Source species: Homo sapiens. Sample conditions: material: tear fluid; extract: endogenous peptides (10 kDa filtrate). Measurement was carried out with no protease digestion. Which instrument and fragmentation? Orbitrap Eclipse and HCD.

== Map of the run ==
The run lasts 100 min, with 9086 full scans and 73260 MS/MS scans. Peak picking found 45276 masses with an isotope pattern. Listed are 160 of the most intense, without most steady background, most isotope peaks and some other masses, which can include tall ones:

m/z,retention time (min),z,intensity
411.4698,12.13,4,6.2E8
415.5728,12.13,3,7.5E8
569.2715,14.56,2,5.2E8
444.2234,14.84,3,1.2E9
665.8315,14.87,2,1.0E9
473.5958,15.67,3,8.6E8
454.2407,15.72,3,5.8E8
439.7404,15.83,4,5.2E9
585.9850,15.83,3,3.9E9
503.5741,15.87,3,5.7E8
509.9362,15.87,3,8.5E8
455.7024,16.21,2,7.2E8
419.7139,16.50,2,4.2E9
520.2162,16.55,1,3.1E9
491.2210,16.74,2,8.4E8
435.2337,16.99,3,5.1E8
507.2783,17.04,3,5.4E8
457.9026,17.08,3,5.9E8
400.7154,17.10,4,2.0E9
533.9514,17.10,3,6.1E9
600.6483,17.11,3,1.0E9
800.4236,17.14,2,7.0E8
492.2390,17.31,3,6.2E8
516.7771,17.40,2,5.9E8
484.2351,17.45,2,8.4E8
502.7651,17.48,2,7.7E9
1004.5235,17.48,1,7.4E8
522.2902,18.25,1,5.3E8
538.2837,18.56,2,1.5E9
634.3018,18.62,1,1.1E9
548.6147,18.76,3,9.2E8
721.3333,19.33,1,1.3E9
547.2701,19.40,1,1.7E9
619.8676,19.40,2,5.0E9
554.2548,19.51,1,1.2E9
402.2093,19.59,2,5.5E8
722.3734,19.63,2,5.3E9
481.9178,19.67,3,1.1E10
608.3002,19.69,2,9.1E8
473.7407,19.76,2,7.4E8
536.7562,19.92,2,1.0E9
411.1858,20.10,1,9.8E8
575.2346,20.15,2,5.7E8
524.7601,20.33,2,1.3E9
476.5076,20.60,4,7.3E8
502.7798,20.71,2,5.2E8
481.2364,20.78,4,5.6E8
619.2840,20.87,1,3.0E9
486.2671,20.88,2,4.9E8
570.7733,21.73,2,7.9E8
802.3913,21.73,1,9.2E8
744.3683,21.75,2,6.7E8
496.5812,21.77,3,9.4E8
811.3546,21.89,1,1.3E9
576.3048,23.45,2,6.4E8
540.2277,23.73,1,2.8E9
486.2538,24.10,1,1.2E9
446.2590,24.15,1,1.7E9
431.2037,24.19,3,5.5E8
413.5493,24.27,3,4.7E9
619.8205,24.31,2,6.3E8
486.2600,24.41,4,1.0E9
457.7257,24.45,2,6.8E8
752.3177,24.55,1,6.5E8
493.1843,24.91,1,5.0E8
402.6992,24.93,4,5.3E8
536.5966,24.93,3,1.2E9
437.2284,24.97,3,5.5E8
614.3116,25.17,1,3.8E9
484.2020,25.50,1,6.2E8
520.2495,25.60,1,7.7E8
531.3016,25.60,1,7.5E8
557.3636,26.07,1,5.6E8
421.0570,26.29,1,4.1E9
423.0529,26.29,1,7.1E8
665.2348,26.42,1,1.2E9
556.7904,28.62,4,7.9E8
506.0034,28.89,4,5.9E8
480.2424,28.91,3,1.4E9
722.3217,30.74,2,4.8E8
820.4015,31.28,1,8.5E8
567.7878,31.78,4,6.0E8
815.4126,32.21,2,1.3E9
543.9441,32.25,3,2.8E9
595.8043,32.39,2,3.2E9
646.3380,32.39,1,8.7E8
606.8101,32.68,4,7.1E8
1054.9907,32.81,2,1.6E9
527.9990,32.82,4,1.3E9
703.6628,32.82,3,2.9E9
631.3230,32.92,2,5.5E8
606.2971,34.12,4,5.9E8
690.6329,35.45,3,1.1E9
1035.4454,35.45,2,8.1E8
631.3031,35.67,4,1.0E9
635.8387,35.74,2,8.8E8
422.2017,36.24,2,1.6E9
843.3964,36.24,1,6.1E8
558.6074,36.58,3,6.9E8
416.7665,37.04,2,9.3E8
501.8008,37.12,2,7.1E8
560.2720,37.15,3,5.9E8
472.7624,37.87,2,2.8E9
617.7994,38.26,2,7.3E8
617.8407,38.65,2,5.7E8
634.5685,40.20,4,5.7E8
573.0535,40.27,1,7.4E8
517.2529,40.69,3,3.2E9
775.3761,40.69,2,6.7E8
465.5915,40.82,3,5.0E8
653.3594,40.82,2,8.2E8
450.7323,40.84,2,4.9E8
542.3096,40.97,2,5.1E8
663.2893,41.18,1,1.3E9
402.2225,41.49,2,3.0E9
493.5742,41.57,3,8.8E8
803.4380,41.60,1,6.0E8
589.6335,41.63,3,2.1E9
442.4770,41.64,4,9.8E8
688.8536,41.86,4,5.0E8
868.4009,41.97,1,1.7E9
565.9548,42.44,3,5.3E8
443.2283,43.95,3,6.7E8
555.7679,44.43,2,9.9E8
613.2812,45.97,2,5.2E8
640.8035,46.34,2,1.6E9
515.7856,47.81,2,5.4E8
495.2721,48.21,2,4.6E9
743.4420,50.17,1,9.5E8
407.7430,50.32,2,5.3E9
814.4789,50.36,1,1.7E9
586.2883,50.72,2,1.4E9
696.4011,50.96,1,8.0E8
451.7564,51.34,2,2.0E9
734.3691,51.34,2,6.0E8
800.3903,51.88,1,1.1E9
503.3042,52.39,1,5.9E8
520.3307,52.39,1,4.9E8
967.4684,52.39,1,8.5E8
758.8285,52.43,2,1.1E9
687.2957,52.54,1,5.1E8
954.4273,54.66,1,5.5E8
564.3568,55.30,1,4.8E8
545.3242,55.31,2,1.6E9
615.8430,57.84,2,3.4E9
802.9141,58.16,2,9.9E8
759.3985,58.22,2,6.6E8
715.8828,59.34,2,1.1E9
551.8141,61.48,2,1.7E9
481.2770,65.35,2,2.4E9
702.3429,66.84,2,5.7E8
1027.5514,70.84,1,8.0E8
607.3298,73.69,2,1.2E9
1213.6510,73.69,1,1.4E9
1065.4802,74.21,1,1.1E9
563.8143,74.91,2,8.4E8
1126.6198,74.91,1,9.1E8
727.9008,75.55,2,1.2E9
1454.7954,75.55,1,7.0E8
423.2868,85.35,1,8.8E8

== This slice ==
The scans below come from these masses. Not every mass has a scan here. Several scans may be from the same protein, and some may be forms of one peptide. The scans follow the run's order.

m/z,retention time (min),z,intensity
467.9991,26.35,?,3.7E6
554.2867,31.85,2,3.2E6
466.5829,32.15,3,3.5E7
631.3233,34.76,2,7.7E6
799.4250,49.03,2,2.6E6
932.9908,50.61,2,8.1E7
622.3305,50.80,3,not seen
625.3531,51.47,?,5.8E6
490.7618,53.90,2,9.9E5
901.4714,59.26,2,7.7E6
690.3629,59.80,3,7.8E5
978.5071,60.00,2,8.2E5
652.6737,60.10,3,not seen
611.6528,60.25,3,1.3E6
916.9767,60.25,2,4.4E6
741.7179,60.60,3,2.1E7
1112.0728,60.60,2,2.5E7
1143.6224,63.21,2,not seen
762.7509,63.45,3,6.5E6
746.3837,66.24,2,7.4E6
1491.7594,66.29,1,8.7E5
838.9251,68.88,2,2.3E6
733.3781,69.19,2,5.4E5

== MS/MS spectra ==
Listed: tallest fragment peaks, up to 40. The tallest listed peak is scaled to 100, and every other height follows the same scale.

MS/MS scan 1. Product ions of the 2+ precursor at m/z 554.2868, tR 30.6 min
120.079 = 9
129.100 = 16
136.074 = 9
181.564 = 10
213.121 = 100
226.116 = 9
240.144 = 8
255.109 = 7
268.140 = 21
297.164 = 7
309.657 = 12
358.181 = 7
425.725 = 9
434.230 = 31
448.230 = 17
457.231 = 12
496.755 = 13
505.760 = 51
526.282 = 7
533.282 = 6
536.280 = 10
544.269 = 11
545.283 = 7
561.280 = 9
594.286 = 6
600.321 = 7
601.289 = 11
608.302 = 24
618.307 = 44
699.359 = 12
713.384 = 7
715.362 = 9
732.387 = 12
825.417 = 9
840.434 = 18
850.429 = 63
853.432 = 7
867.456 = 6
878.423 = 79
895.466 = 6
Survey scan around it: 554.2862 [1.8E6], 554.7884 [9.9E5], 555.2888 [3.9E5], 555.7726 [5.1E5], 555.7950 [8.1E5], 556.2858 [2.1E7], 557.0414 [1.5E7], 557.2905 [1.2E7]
Peak labels: 213.121: y2, 878.423: b8-NH3, 618.307: b6-NH3, 268.140: b2, 840.434: y8, 448.230: b8++, 496.755: b9++, 309.657: b6-NH3++, 732.387: b7, 561.280: b5-NH3, 715.362: b7-NH3, 136.074: imm. Y, 240.144: a2, 545.283: prec-H2O++, 358.181: b7-NH3++, 297.164: a3
Assignment: [-17.0265]-QRGPRGPYPP
ID confidence: strong
Source protein: Submaxillary gland androgen-regulated protein 3B (SMR3B, P02814) (or a close relative)

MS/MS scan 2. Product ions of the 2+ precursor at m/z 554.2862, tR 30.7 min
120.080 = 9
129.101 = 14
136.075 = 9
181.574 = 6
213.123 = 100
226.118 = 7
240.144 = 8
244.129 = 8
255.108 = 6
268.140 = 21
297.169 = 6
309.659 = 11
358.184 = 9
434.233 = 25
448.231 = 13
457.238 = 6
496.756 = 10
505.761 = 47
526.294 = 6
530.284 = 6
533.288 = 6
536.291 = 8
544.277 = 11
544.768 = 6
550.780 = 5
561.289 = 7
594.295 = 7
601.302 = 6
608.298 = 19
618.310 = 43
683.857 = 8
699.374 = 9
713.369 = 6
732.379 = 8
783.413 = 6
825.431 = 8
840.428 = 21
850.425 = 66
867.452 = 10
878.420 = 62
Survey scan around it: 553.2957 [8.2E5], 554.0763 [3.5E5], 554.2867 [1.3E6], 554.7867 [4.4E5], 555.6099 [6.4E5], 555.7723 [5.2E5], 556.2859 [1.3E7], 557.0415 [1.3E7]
The same precursor as scan 1 and at about the same time. Shared peaks include scan 1's b2, b8++, b9++, y2 and y8.
Peak labels: 213.123: y2, 878.420: b8-NH3, 618.310: b6-NH3, 268.140: b2, 840.428: y8, 448.231: b8++, 309.659: b6-NH3++, 496.756: b9++, 358.184: b7-NH3++, 136.075: imm. Y, 240.144: a2, 561.289: b5-NH3, 783.413: y7, 297.169: a3
Assignment: [-17.0265]-QRGPRGPYPP
ID confidence: very strong
Source protein: Submaxillary gland androgen-regulated protein 3B (SMR3B, P02814) (or a close relative)

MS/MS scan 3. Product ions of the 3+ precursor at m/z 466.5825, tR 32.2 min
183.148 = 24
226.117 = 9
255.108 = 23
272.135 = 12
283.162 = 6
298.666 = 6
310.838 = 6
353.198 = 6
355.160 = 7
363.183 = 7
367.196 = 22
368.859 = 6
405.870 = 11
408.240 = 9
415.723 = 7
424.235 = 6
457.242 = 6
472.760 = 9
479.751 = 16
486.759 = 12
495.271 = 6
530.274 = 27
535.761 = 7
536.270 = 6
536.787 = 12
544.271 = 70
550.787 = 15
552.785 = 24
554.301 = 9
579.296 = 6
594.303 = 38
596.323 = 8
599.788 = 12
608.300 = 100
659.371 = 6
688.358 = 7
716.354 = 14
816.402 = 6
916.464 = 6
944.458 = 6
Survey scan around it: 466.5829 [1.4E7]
Peak labels: none made
Assignment: no reliable match

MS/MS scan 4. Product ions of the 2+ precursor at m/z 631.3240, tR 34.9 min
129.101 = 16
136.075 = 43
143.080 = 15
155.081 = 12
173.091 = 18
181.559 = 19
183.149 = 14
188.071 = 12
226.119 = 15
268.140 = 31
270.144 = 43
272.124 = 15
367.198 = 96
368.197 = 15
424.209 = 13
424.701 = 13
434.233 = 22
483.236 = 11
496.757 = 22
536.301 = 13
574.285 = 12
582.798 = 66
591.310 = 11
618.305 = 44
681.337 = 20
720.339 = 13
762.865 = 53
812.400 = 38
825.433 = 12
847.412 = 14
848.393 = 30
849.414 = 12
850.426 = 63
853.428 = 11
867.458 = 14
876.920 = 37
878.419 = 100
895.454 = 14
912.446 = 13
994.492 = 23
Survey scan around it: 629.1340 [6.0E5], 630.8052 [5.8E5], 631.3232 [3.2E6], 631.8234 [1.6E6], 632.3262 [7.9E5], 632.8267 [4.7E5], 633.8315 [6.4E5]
Against scan 1, the neutral mass is about 154.07 Da heavier. Shared peaks include scan 1's b2 and b9++. Shifted by that mass: scan 1's y2 to 367.198 (y4 here), y8 to 994.492 (y10 here).
Peak labels: 878.419: b8-NH3, 367.198: y4, 618.305: b6-NH3, 270.144: y3, 136.075: imm. Y, 268.140: b2, 994.492: y10, 496.757: b9++, 173.091: y2, 895.454: b8, 867.458: a8, 155.081: y2-H2O
Assignment: [-17.0265]-QRGPRGPYPPGP
ID confidence: strong
Source protein: Submaxillary gland androgen-regulated protein 3B (SMR3B, P02814) (or a close relative)

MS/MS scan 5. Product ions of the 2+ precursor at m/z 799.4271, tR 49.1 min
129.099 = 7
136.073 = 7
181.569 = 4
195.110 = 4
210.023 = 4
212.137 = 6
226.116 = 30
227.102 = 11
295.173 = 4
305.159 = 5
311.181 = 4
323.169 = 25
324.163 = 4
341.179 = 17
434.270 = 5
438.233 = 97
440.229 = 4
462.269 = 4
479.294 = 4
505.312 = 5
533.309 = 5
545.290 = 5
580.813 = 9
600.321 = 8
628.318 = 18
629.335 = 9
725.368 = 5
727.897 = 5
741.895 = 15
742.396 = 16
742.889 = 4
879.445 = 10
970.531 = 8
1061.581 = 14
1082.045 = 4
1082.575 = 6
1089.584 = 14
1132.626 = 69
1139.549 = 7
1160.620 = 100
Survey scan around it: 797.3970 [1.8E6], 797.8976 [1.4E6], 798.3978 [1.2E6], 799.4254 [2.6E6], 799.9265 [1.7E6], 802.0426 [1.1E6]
Peak labels: 1160.620: b12, 438.233: y4, 1132.626: a12, 226.116: y2-H2O, 323.169: y3-H2O, 628.318: b6, 341.179: y3, 742.396: b15++ isotope, 741.895: b15++, 1061.581: a11, 1089.584: b11, 227.102: y2-NH3, 879.445: b9, 580.813: b12++, 629.335: b13++, 600.321: a6, 970.531: y10, 136.073: imm. Y, 533.309: PPGPLA internal, 725.368: b7, 545.290: b11++, 440.229: b9++, 462.269: PPGPL internal, 311.181: b3
Assignment: GPRGPYPPGPLAPPQP
ID confidence: very strong
Source protein: Submaxillary gland androgen-regulated protein 3B (SMR3B, P02814)

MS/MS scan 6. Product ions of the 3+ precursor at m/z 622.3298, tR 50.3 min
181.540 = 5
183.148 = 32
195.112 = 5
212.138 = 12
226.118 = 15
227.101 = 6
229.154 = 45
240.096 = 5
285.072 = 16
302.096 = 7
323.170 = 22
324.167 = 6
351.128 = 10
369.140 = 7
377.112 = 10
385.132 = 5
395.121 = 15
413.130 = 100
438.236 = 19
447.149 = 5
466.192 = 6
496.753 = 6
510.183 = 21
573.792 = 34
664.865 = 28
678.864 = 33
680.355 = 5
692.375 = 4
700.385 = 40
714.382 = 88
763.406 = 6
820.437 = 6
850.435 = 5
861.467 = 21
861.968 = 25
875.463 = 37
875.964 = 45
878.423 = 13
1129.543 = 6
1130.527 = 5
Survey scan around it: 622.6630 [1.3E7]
Compared with scan 5, the neutral mass is about 267.13 Da heavier. The peaks in common include that scan's y4. Moved by the same mass, divided by the ion's charge: scan 5's b9++ to 573.792 (b11++ here), b11++ to 678.864 (b13++ here), b12++ to 714.382 (b14++ here), b15++ to 875.463 (b17++ here).
Peak labels: 714.382: b14++, 875.964: b17++ isotope, 875.463: b17++, 573.792: b11++, 678.864: b13++, 323.170: y3-H2O, 438.236: y4, 226.118: y2-H2O, 878.423: b8-NH3, 496.753: b9++, 227.101: y2-NH3
Assignment: [-17.0265]-QRGPRGPYPPGPLAPPQP
ID confidence: strong
Source protein: Submaxillary gland androgen-regulated protein 3B (SMR3B, P02814)

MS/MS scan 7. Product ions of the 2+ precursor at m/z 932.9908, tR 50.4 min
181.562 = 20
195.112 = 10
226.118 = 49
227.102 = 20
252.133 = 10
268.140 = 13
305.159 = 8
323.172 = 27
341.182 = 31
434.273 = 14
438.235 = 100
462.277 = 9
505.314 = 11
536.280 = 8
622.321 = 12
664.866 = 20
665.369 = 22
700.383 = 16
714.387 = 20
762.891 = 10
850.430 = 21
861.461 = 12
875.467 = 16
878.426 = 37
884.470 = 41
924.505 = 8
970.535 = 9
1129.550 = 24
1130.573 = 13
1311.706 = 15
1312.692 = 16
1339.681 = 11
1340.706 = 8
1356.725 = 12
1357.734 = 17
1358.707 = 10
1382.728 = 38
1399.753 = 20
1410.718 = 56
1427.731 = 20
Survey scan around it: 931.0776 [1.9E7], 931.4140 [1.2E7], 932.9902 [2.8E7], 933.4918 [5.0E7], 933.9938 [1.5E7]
Same neutral mass as scan 6, at another charge and at about the same time. The peaks in common include that scan's b14++, b17++ and y4.
Peak labels: 438.235: y4, 1410.718: b14-NH3, 226.118: y2-H2O, 878.426: b8-NH3, 341.182: y3, 323.172: y3-H2O, 1129.550: b11-NH3, 1399.753: a14, 1427.731: b14, 714.387: b14++, 227.102: y2-NH3, 1357.734: b13 isotope, 875.467: b17++, 268.140: b2, 1356.725: b13, 622.321: b12++, 1339.681: b13-NH3, 195.112: PP internal, 252.133: PPG internal, 970.535: y10, 536.280: b10-H2O++
Assignment: [-17.0265]-QRGPRGPYPPGPLAPPQP
ID confidence: strong
Source protein: Submaxillary gland androgen-regulated protein 3B (SMR3B, P02814)

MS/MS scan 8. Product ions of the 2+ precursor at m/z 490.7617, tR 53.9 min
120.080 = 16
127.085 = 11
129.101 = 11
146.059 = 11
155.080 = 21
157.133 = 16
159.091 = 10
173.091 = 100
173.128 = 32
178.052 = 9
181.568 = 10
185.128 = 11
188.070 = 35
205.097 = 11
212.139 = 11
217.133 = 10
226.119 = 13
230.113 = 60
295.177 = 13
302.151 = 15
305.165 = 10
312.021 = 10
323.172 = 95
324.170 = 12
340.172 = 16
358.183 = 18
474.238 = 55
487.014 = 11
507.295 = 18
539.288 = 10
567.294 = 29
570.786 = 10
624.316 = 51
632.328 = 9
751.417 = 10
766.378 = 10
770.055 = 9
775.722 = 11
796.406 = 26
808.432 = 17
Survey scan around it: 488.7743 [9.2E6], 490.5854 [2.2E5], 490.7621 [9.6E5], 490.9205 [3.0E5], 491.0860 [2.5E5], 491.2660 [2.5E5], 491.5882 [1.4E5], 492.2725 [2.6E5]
Peak labels: 173.091: y2, 323.172: PPQ internal, 230.113: y3, 474.238: y5, 624.316: PPQPFG internal, 567.294: PPQPF internal, 796.406: y8, 155.080: y2-H2O, 507.295: b5, 808.432: b8, 157.133: a2, 120.080: imm. F, 302.151: PFG internal, 185.128: b2, 751.417: b7
Assignment: LAPPQPFGPG
ID confidence: strong
Source protein: Submaxillary gland androgen-regulated protein 3B (SMR3B, P02814)

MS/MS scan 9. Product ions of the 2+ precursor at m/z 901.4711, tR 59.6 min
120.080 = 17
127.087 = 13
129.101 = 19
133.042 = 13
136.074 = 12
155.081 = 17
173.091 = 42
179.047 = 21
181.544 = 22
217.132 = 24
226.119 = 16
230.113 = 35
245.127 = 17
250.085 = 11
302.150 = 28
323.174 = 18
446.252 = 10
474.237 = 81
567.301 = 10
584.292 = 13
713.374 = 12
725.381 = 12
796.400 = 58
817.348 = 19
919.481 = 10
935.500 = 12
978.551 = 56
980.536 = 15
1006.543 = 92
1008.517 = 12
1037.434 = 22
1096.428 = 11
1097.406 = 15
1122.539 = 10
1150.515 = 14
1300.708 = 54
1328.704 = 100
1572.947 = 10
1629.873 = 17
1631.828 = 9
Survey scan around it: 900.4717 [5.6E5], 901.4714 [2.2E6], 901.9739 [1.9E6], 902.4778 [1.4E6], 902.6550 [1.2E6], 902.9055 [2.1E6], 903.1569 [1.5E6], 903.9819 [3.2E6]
Relative to scan 8, the neutral mass is about 821.42 Da heavier. Recurring here: that scan's y2, y3 and y8. Shifted by that mass: scan 8's b2 to 1006.543 (b10 here), b5 to 1328.704 (b13 here), b8 to 1629.873 (b16 here).
Peak labels: 1328.704: b13, 1006.543: b10, 474.237: b4, 796.400: y8, 978.551: a10, 1300.708: a13, 173.091: y2, 230.113: y3, 302.150: PFG internal, 217.132: PF-CO internal, 1629.873: b16, 155.081: y2-H2O, 245.127: PF internal, 120.080: imm. F, 226.119: PQ internal, 980.536: y10, 935.500: b9, 713.374: b14++, 136.074: imm. Y, 725.381: b7, 446.252: a4
Assignment: RGPYPPGPLAPPQPFGPG
ID confidence: very strong
Source protein: Submaxillary gland androgen-regulated protein 3B (SMR3B, P02814)

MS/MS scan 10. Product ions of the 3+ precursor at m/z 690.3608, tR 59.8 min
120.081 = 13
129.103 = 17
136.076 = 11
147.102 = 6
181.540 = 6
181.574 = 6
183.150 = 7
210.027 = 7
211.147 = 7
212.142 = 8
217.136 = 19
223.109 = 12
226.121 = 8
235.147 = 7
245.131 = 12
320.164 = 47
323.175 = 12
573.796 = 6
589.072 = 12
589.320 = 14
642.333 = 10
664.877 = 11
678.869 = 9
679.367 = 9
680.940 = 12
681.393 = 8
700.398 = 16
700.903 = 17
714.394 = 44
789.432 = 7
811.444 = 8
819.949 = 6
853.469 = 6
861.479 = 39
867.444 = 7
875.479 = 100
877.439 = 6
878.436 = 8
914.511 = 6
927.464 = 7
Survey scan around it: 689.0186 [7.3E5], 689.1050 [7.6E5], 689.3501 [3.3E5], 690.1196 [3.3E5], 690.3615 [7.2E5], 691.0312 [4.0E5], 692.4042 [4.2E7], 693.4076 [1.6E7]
Relative to scan 6, the neutral mass is about 204.09 Da heavier. The peaks in common include that scan's b11++, b13++, b14++ and b17++. Shifted by that mass: that scan's y4 to 642.333 (y6 here).
Peak labels: 875.479: b17++, 320.164: y3, 714.394: b14++, 217.136: PF-CO internal, 120.081: imm. F, 223.109: y2, 245.131: PF internal, 323.175: PPQ internal, 136.076: imm. Y, 642.333: y6, 679.367: b13++ isotope, 678.869: b13++, 878.436: b8-NH3, 226.121: PQ internal, 811.444: b16++, 183.150: PL-CO internal, 211.147: PL internal, 573.796: b11++, 877.439: b8-H2O
Assignment: [-17.0265]-QRGPRGPYPPGPLAPPQPFG
ID confidence: strong
Source protein: Submaxillary gland androgen-regulated protein 3B (SMR3B, P02814)

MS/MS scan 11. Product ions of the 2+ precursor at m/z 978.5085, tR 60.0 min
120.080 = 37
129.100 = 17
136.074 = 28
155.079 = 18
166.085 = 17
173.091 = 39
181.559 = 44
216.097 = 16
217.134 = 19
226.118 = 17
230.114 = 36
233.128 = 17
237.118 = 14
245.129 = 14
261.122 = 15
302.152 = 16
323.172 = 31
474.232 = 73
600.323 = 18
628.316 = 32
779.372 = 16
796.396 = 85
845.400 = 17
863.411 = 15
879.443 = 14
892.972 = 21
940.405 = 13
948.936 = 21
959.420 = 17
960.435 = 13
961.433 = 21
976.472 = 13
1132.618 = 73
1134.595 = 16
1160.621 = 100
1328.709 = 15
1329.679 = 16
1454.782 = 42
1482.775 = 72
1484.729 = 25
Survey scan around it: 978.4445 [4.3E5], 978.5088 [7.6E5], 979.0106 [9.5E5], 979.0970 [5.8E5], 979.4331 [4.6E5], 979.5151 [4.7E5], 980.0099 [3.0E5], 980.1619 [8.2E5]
Compared with scan 9, this peptide measures about 154.07 Da heavier. The peaks in common include that scan's y2, y3 and y8. Shifted by that mass: that scan's b4 to 628.316 (b6 here), b7 to 879.443 (b9 here), b10 to 1160.621 (b12 here), b13 to 1482.775 (b15 here), y10 to 1134.595 (y12 here).
Peak labels: 1160.621: b12, 796.396: y8, 474.232: y5, 1132.618: a12, 1482.775: b15, 1454.782: a15, 173.091: y2, 120.080: imm. F, 230.114: y3, 628.316: b6, 323.172: PPQ internal, 136.074: imm. Y, 892.972: y18-NH3++, 217.134: PF-CO internal, 155.079: b2, 600.323: a6, 226.118: PQ internal, 233.128: PY-CO internal, 779.372: y8-NH3, 1134.595: y12, 1328.709: y14, 261.122: PY internal, 245.129: PF internal, 879.443: b9
Assignment: GPRGPYPPGPLAPPQPFGPG
ID confidence: strong
Source protein: Submaxillary gland androgen-regulated protein 3B (SMR3B, P02814)

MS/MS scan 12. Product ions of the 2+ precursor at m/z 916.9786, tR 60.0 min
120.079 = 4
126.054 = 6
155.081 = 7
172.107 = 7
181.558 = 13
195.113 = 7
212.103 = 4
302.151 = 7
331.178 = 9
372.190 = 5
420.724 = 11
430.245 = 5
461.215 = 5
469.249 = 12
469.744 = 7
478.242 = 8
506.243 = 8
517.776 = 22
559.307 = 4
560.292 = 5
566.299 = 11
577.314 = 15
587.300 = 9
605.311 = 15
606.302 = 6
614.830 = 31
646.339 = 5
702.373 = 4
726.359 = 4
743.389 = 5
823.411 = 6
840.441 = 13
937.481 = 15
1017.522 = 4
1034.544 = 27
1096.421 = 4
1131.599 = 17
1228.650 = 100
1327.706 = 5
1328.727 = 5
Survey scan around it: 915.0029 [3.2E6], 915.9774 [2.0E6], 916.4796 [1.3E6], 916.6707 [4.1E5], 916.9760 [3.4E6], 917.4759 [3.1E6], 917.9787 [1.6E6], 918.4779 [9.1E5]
Peak labels: 1228.650: y12, 614.830: y12++, 1034.544: y10, 517.776: y10++, 1131.599: y11, 577.314: a6, 605.311: b6, 937.481: y9, 840.441: y8, 469.249: y9++, 566.299: y11++, 587.300: b6-H2O, 506.243: b5, 302.151: b3, 155.081: GP internal, 195.113: PP internal, 823.411: y8-NH3, 1327.706: y13, 743.389: y7, 646.339: y6, 1017.522: y10-NH3, 212.103: GPG internal, 120.079: imm. F, 726.359: y7-NH3
Assignment: FGPGFVPPPPPPPYGPGR
ID confidence: very strong
Source protein: Submaxillary gland androgen-regulated protein 3B (SMR3B, P02814)

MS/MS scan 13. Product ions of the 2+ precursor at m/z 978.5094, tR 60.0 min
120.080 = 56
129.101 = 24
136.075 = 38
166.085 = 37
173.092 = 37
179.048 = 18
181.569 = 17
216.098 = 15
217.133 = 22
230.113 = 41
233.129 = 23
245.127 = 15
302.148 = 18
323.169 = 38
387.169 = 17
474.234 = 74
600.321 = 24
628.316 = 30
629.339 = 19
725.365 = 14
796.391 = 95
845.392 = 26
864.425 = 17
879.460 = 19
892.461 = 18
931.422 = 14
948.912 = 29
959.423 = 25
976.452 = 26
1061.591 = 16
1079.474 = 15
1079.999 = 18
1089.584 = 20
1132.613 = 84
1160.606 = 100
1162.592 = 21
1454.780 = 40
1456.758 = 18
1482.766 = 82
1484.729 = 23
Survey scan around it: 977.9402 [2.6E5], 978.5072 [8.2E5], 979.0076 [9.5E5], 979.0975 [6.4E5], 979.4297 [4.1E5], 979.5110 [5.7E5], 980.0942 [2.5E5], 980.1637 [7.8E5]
The same precursor as scan 11 and at about the same time. The peaks in common include scan 11's b6, b9, b12, b15, y2, y3, y5 and y8.
Peak labels: 1160.606: b12, 796.391: y8, 1132.613: a12, 1482.766: b15, 474.234: y5, 120.080: imm. F, 230.113: y3, 1454.780: a15, 323.169: PPQ internal, 136.075: imm. Y, 173.092: y2, 628.316: b6, 600.321: a6, 217.133: PF-CO internal, 1089.584: b11, 629.339: b13++, 879.460: b9, 892.461: b18++, 302.148: PFG internal, 1061.591: a11, 245.127: PF internal, 725.365: b7
Assignment: GPRGPYPPGPLAPPQPFGPG
ID confidence: strong
Source protein: Submaxillary gland androgen-regulated protein 3B (SMR3B, P02814)

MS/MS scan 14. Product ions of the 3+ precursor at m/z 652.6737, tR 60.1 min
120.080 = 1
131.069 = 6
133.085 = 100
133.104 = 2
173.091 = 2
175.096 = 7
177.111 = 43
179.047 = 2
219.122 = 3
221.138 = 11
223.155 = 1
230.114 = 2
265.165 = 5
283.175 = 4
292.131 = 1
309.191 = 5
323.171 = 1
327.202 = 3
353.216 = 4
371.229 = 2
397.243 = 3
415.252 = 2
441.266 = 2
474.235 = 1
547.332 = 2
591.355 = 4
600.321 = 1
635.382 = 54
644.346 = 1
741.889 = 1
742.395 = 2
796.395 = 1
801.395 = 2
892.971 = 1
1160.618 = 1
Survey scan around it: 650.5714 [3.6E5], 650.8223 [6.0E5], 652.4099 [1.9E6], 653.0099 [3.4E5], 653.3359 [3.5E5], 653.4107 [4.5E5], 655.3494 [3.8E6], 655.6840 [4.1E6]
Same neutral mass as scan 11, at another charge and at about the same time. The peaks in common include scan 11's b12, y2, y3, y5 and y8.
Peak labels: 173.091: y2, 230.114: y3, 742.395: b15++ isotope, 892.971: y18-NH3++, 474.235: y5, 1160.618: b12, 741.889: b15++, 120.080: imm. F, 796.395: y8
Assignment: GPRGPYPPGPLAPPQPFGPG
ID confidence: weak
Source protein: Submaxillary gland androgen-regulated protein 3B (SMR3B, P02814), if the peptide is right

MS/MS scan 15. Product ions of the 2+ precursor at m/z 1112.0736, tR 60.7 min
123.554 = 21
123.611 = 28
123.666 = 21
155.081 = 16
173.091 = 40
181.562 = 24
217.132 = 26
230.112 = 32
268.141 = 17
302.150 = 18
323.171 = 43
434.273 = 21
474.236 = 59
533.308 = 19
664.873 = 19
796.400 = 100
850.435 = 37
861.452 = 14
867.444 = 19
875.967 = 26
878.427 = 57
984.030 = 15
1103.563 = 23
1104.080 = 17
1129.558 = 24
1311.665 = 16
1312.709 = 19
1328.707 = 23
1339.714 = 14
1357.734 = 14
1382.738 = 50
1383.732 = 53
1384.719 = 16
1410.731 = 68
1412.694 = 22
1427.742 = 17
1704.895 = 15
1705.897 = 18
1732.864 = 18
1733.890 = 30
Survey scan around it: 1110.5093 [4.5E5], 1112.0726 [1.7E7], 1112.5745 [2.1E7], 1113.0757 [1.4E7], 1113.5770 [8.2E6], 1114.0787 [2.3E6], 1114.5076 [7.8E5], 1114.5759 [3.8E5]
Compared with scan 7, the neutral mass is about 358.17 Da heavier. The peaks in common include scan 7's b2 and b14. Shifted by that mass: that scan's y4 to 796.400 (y8 here), y10 to 1328.707 (y14 here).
Peak labels: 796.400: y8, 1410.731: b14-NH3, 474.236: y5, 878.427: b8-NH3, 323.171: PPQ internal, 173.091: y2, 230.112: y3, 1129.558: b11-NH3, 1103.563: prec-NH3++, 1328.707: y14, 533.308: PPGPLA internal, 867.444: y9, 302.150: PFG internal, 1732.864: b17-NH3, 268.141: b2, 1427.742: b14, 155.081: y2-H2O, 1311.665: y14-NH3, 1339.714: b13-NH3
Assignment: [-17.0265]-QRGPRGPYPPGPLAPPQPFGPG
ID confidence: strong
Source protein: Submaxillary gland androgen-regulated protein 3B (SMR3B, P02814)

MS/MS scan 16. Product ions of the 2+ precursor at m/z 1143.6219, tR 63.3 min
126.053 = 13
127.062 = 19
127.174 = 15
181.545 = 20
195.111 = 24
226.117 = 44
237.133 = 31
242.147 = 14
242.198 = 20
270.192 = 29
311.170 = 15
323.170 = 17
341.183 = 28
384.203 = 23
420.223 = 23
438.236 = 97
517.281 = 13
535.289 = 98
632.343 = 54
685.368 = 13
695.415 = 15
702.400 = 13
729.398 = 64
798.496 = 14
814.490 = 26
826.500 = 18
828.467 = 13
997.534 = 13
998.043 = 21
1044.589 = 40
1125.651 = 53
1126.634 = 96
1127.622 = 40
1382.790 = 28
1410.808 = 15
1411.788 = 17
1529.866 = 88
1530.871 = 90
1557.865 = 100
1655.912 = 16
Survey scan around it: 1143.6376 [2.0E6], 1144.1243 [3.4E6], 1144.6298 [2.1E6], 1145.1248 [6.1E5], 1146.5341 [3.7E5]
Peak labels: 1557.865: b15, 535.289: y5, 438.236: y4, 1530.871: a15 isotope, 1529.866: a15, 729.398: y7, 632.343: y6, 226.117: y2-H2O, 270.192: b2, 341.183: y3, 420.223: y4-H2O, 242.198: a2, 826.500: b8, 323.170: y3-H2O, 1410.808: b14, 517.281: PPPPQ internal
Assignment: RIPPPPPAPYGPGIFPPPPPQP
ID confidence: strong
Source protein: Submaxillary gland androgen-regulated protein 3B (SMR3B, P02814)

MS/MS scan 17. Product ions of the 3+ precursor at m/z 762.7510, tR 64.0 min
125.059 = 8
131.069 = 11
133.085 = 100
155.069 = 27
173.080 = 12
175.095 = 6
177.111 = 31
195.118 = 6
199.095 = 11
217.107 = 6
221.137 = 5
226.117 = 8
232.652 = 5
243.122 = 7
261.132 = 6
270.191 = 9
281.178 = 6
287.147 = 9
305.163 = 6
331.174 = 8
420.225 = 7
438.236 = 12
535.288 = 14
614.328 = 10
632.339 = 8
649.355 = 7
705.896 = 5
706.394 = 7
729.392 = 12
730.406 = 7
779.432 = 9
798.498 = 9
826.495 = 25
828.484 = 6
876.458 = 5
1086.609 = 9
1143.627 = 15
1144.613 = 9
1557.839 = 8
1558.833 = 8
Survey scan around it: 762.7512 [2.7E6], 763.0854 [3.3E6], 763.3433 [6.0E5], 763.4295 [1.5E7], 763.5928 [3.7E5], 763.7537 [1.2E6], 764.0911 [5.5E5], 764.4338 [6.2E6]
The same neutral mass as scan 16, in a different charge state. The peaks in common include scan 16's b2, b8, b15, y4, y5, y6 and y7.
Peak labels: 826.495: b8, 1143.627: b11, 535.288: y5, 438.236: y4, 729.392: y7, 614.328: PPPPPQ internal, 798.498: a8, 1086.609: b10, 779.432: b15++, 270.191: b2, 1558.833: b15 isotope, 226.117: y2-H2O, 1557.839: b15, 632.339: y6, 649.355: b13++, 706.394: b14++ isotope, 420.225: y4-H2O, 281.178: b5++, 232.652: b4++, 705.896: b14++, 876.458: y8
Assignment: RIPPPPPAPYGPGIFPPPPPQP
ID confidence: very strong
Source protein: Submaxillary gland androgen-regulated protein 3B (SMR3B, P02814)

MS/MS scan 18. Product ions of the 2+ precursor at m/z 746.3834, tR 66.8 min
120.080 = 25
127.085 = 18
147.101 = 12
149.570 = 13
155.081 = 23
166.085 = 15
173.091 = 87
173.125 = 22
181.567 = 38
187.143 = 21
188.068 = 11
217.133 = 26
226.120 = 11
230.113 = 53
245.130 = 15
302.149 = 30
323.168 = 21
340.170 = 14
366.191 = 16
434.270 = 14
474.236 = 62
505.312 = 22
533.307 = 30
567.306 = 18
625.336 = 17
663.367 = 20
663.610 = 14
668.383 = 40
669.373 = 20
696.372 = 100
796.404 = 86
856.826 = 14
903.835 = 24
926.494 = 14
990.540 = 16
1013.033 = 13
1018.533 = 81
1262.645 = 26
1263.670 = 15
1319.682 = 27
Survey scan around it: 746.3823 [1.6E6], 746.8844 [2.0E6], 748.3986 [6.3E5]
Against scan 9, this peptide measures about 310.18 Da lighter. Shared peaks include scan 9's y2, y3 and y8. Moved by the same mass: that scan's b9 to 625.336 (b6 here), b10 to 696.372 (b7 here), b13 to 1018.533 (b10 here), b16 to 1319.682 (b13 here).
Peak labels: 696.372: b7, 173.091: y2, 796.404: y8, 1018.533: b10, 474.236: y5, 230.113: y3, 302.149: PFG internal, 533.307: PPGPLA internal, 1319.682: b13, 217.133: PF-CO internal, 1262.645: b12, 120.080: imm. F, 155.081: y2-H2O, 625.336: b6, 990.540: a10, 245.130: PF internal, 340.170: b3-H2O, 226.120: PQ internal
Assignment: YPPGPLAPPQPFGPG
ID confidence: strong
Source protein: Submaxillary gland androgen-regulated protein 3B (SMR3B, P02814)

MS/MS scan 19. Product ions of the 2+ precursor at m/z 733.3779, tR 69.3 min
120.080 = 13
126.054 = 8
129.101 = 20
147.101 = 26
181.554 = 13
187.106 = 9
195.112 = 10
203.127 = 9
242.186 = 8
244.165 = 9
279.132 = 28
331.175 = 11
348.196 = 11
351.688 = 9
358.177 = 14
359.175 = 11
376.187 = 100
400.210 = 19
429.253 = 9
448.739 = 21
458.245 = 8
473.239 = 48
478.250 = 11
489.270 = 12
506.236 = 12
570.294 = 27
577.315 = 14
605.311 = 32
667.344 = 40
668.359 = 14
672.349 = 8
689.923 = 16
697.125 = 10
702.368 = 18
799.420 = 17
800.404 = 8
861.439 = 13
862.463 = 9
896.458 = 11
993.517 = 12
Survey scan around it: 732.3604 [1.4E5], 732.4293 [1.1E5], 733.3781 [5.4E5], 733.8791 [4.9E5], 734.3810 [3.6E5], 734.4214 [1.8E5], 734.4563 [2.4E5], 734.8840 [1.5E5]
Relative to scan 12, the neutral mass is about 367.20 Da lighter. Recurring here: that scan's b5 and b6. Shifted by that mass: that scan's y6 to 279.132 (y2 here), y7 to 376.187 (y3 here), y8 to 473.239 (y4 here), y10 to 667.344 (y6 here), y12 to 861.439 (y8 here).
Peak labels: 376.187: y3, 473.239: y4, 667.344: y6, 605.311: b6, 279.132: y2, 570.294: y5, 702.368: b7, 799.420: b8, 577.315: a6, 358.177: y3-H2O, 861.439: y8, 120.080: imm. F, 506.236: b5, 993.517: b10, 359.175: b4, 331.175: a4, 896.458: b9, 195.112: PP internal
Assignment: FGPGFVPPPPPPPY
ID confidence: very strong
Source protein: Submaxillary gland androgen-regulated protein 3B (SMR3B, P02814)

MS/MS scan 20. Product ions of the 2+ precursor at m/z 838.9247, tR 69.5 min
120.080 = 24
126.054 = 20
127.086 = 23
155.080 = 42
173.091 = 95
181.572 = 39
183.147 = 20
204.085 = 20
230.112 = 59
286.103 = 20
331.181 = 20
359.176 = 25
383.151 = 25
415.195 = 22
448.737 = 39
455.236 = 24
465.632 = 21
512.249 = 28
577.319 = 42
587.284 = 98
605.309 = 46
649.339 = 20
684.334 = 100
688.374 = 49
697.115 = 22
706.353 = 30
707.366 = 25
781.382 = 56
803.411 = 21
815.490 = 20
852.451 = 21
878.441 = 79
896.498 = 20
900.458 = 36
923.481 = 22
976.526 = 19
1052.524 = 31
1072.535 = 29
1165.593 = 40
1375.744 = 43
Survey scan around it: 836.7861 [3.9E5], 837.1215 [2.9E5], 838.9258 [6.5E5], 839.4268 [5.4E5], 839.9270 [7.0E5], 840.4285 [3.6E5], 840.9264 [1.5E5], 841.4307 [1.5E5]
Relative to scan 12, this peptide measures about 156.11 Da lighter. Shared peaks include that scan's b6. Moved by the same mass: scan 12's y7 to 587.284 (y6 here), y8 to 684.334 (y7 here), y9 to 781.382 (y8 here), y10 to 878.441 (y9 here), y12 to 1072.535 (y11 here).
Peak labels: 684.334: y7, 587.284: y6, 173.091: y2, 878.441: y9, 230.112: y3, 781.382: y8, 605.309: b6, 155.080: y2-H2O, 1072.535: y11, 512.249: PPPYG internal, 359.176: b4, 120.080: imm. F, 415.195: PPYG internal
Assignment: FGPGFVPPPPPPPYGPG
ID confidence: very strong
Source protein: Submaxillary gland androgen-regulated protein 3B (SMR3B, P02814)

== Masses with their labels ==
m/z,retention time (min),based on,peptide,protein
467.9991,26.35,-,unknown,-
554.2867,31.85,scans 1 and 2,[-17.0265]-QRGPRGPYPP,SMR3B (or a close relative)
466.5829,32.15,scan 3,unknown,-
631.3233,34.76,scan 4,[-17.0265]-QRGPRGPYPPGP,SMR3B (or a close relative)
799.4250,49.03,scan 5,GPRGPYPPGPLAPPQP,SMR3B
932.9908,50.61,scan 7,[-17.0265]-QRGPRGPYPPGPLAPPQP,SMR3B
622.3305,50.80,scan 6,[-17.0265]-QRGPRGPYPPGPLAPPQP,SMR3B
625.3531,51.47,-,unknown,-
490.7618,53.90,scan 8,LAPPQPFGPG,SMR3B
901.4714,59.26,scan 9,RGPYPPGPLAPPQPFGPG,SMR3B
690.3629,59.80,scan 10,[-17.0265]-QRGPRGPYPPGPLAPPQPFG,SMR3B
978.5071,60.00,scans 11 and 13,GPRGPYPPGPLAPPQPFGPG,SMR3B
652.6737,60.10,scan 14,GPRGPYPPGPLAPPQPFGPG (uncertain),"SMR3B, if the peptide is right"
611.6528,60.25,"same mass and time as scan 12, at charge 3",FGPGFVPPPPPPPYGPGR,SMR3B
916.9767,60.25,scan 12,FGPGFVPPPPPPPYGPGR,SMR3B
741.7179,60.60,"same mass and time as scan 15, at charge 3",[-17.0265]-QRGPRGPYPPGPLAPPQPFGPG,SMR3B
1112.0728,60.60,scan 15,[-17.0265]-QRGPRGPYPPGPLAPPQPFGPG,SMR3B
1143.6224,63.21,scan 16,RIPPPPPAPYGPGIFPPPPPQP,SMR3B
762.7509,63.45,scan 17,RIPPPPPAPYGPGIFPPPPPQP,SMR3B
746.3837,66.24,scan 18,YPPGPLAPPQPFGPG,SMR3B
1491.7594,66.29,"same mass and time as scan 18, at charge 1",YPPGPLAPPQPFGPG,SMR3B
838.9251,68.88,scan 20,FGPGFVPPPPPPPYGPG,SMR3B
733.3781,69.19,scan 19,FGPGFVPPPPPPPY,SMR3B

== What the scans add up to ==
- Scans 1, 2, 4, 5, 6, 7, 8, 9, 10, 11, 12, 13, 15, 16, 17, 18, 19 and 20: 14 peptides of Submaxillary gland androgen-regulated protein 3B (SMR3B, P02814). These scans cover residues 23-79 of its 79 residues. 2 of the peptides could also come from a close relative. Scan 14 may belong here too.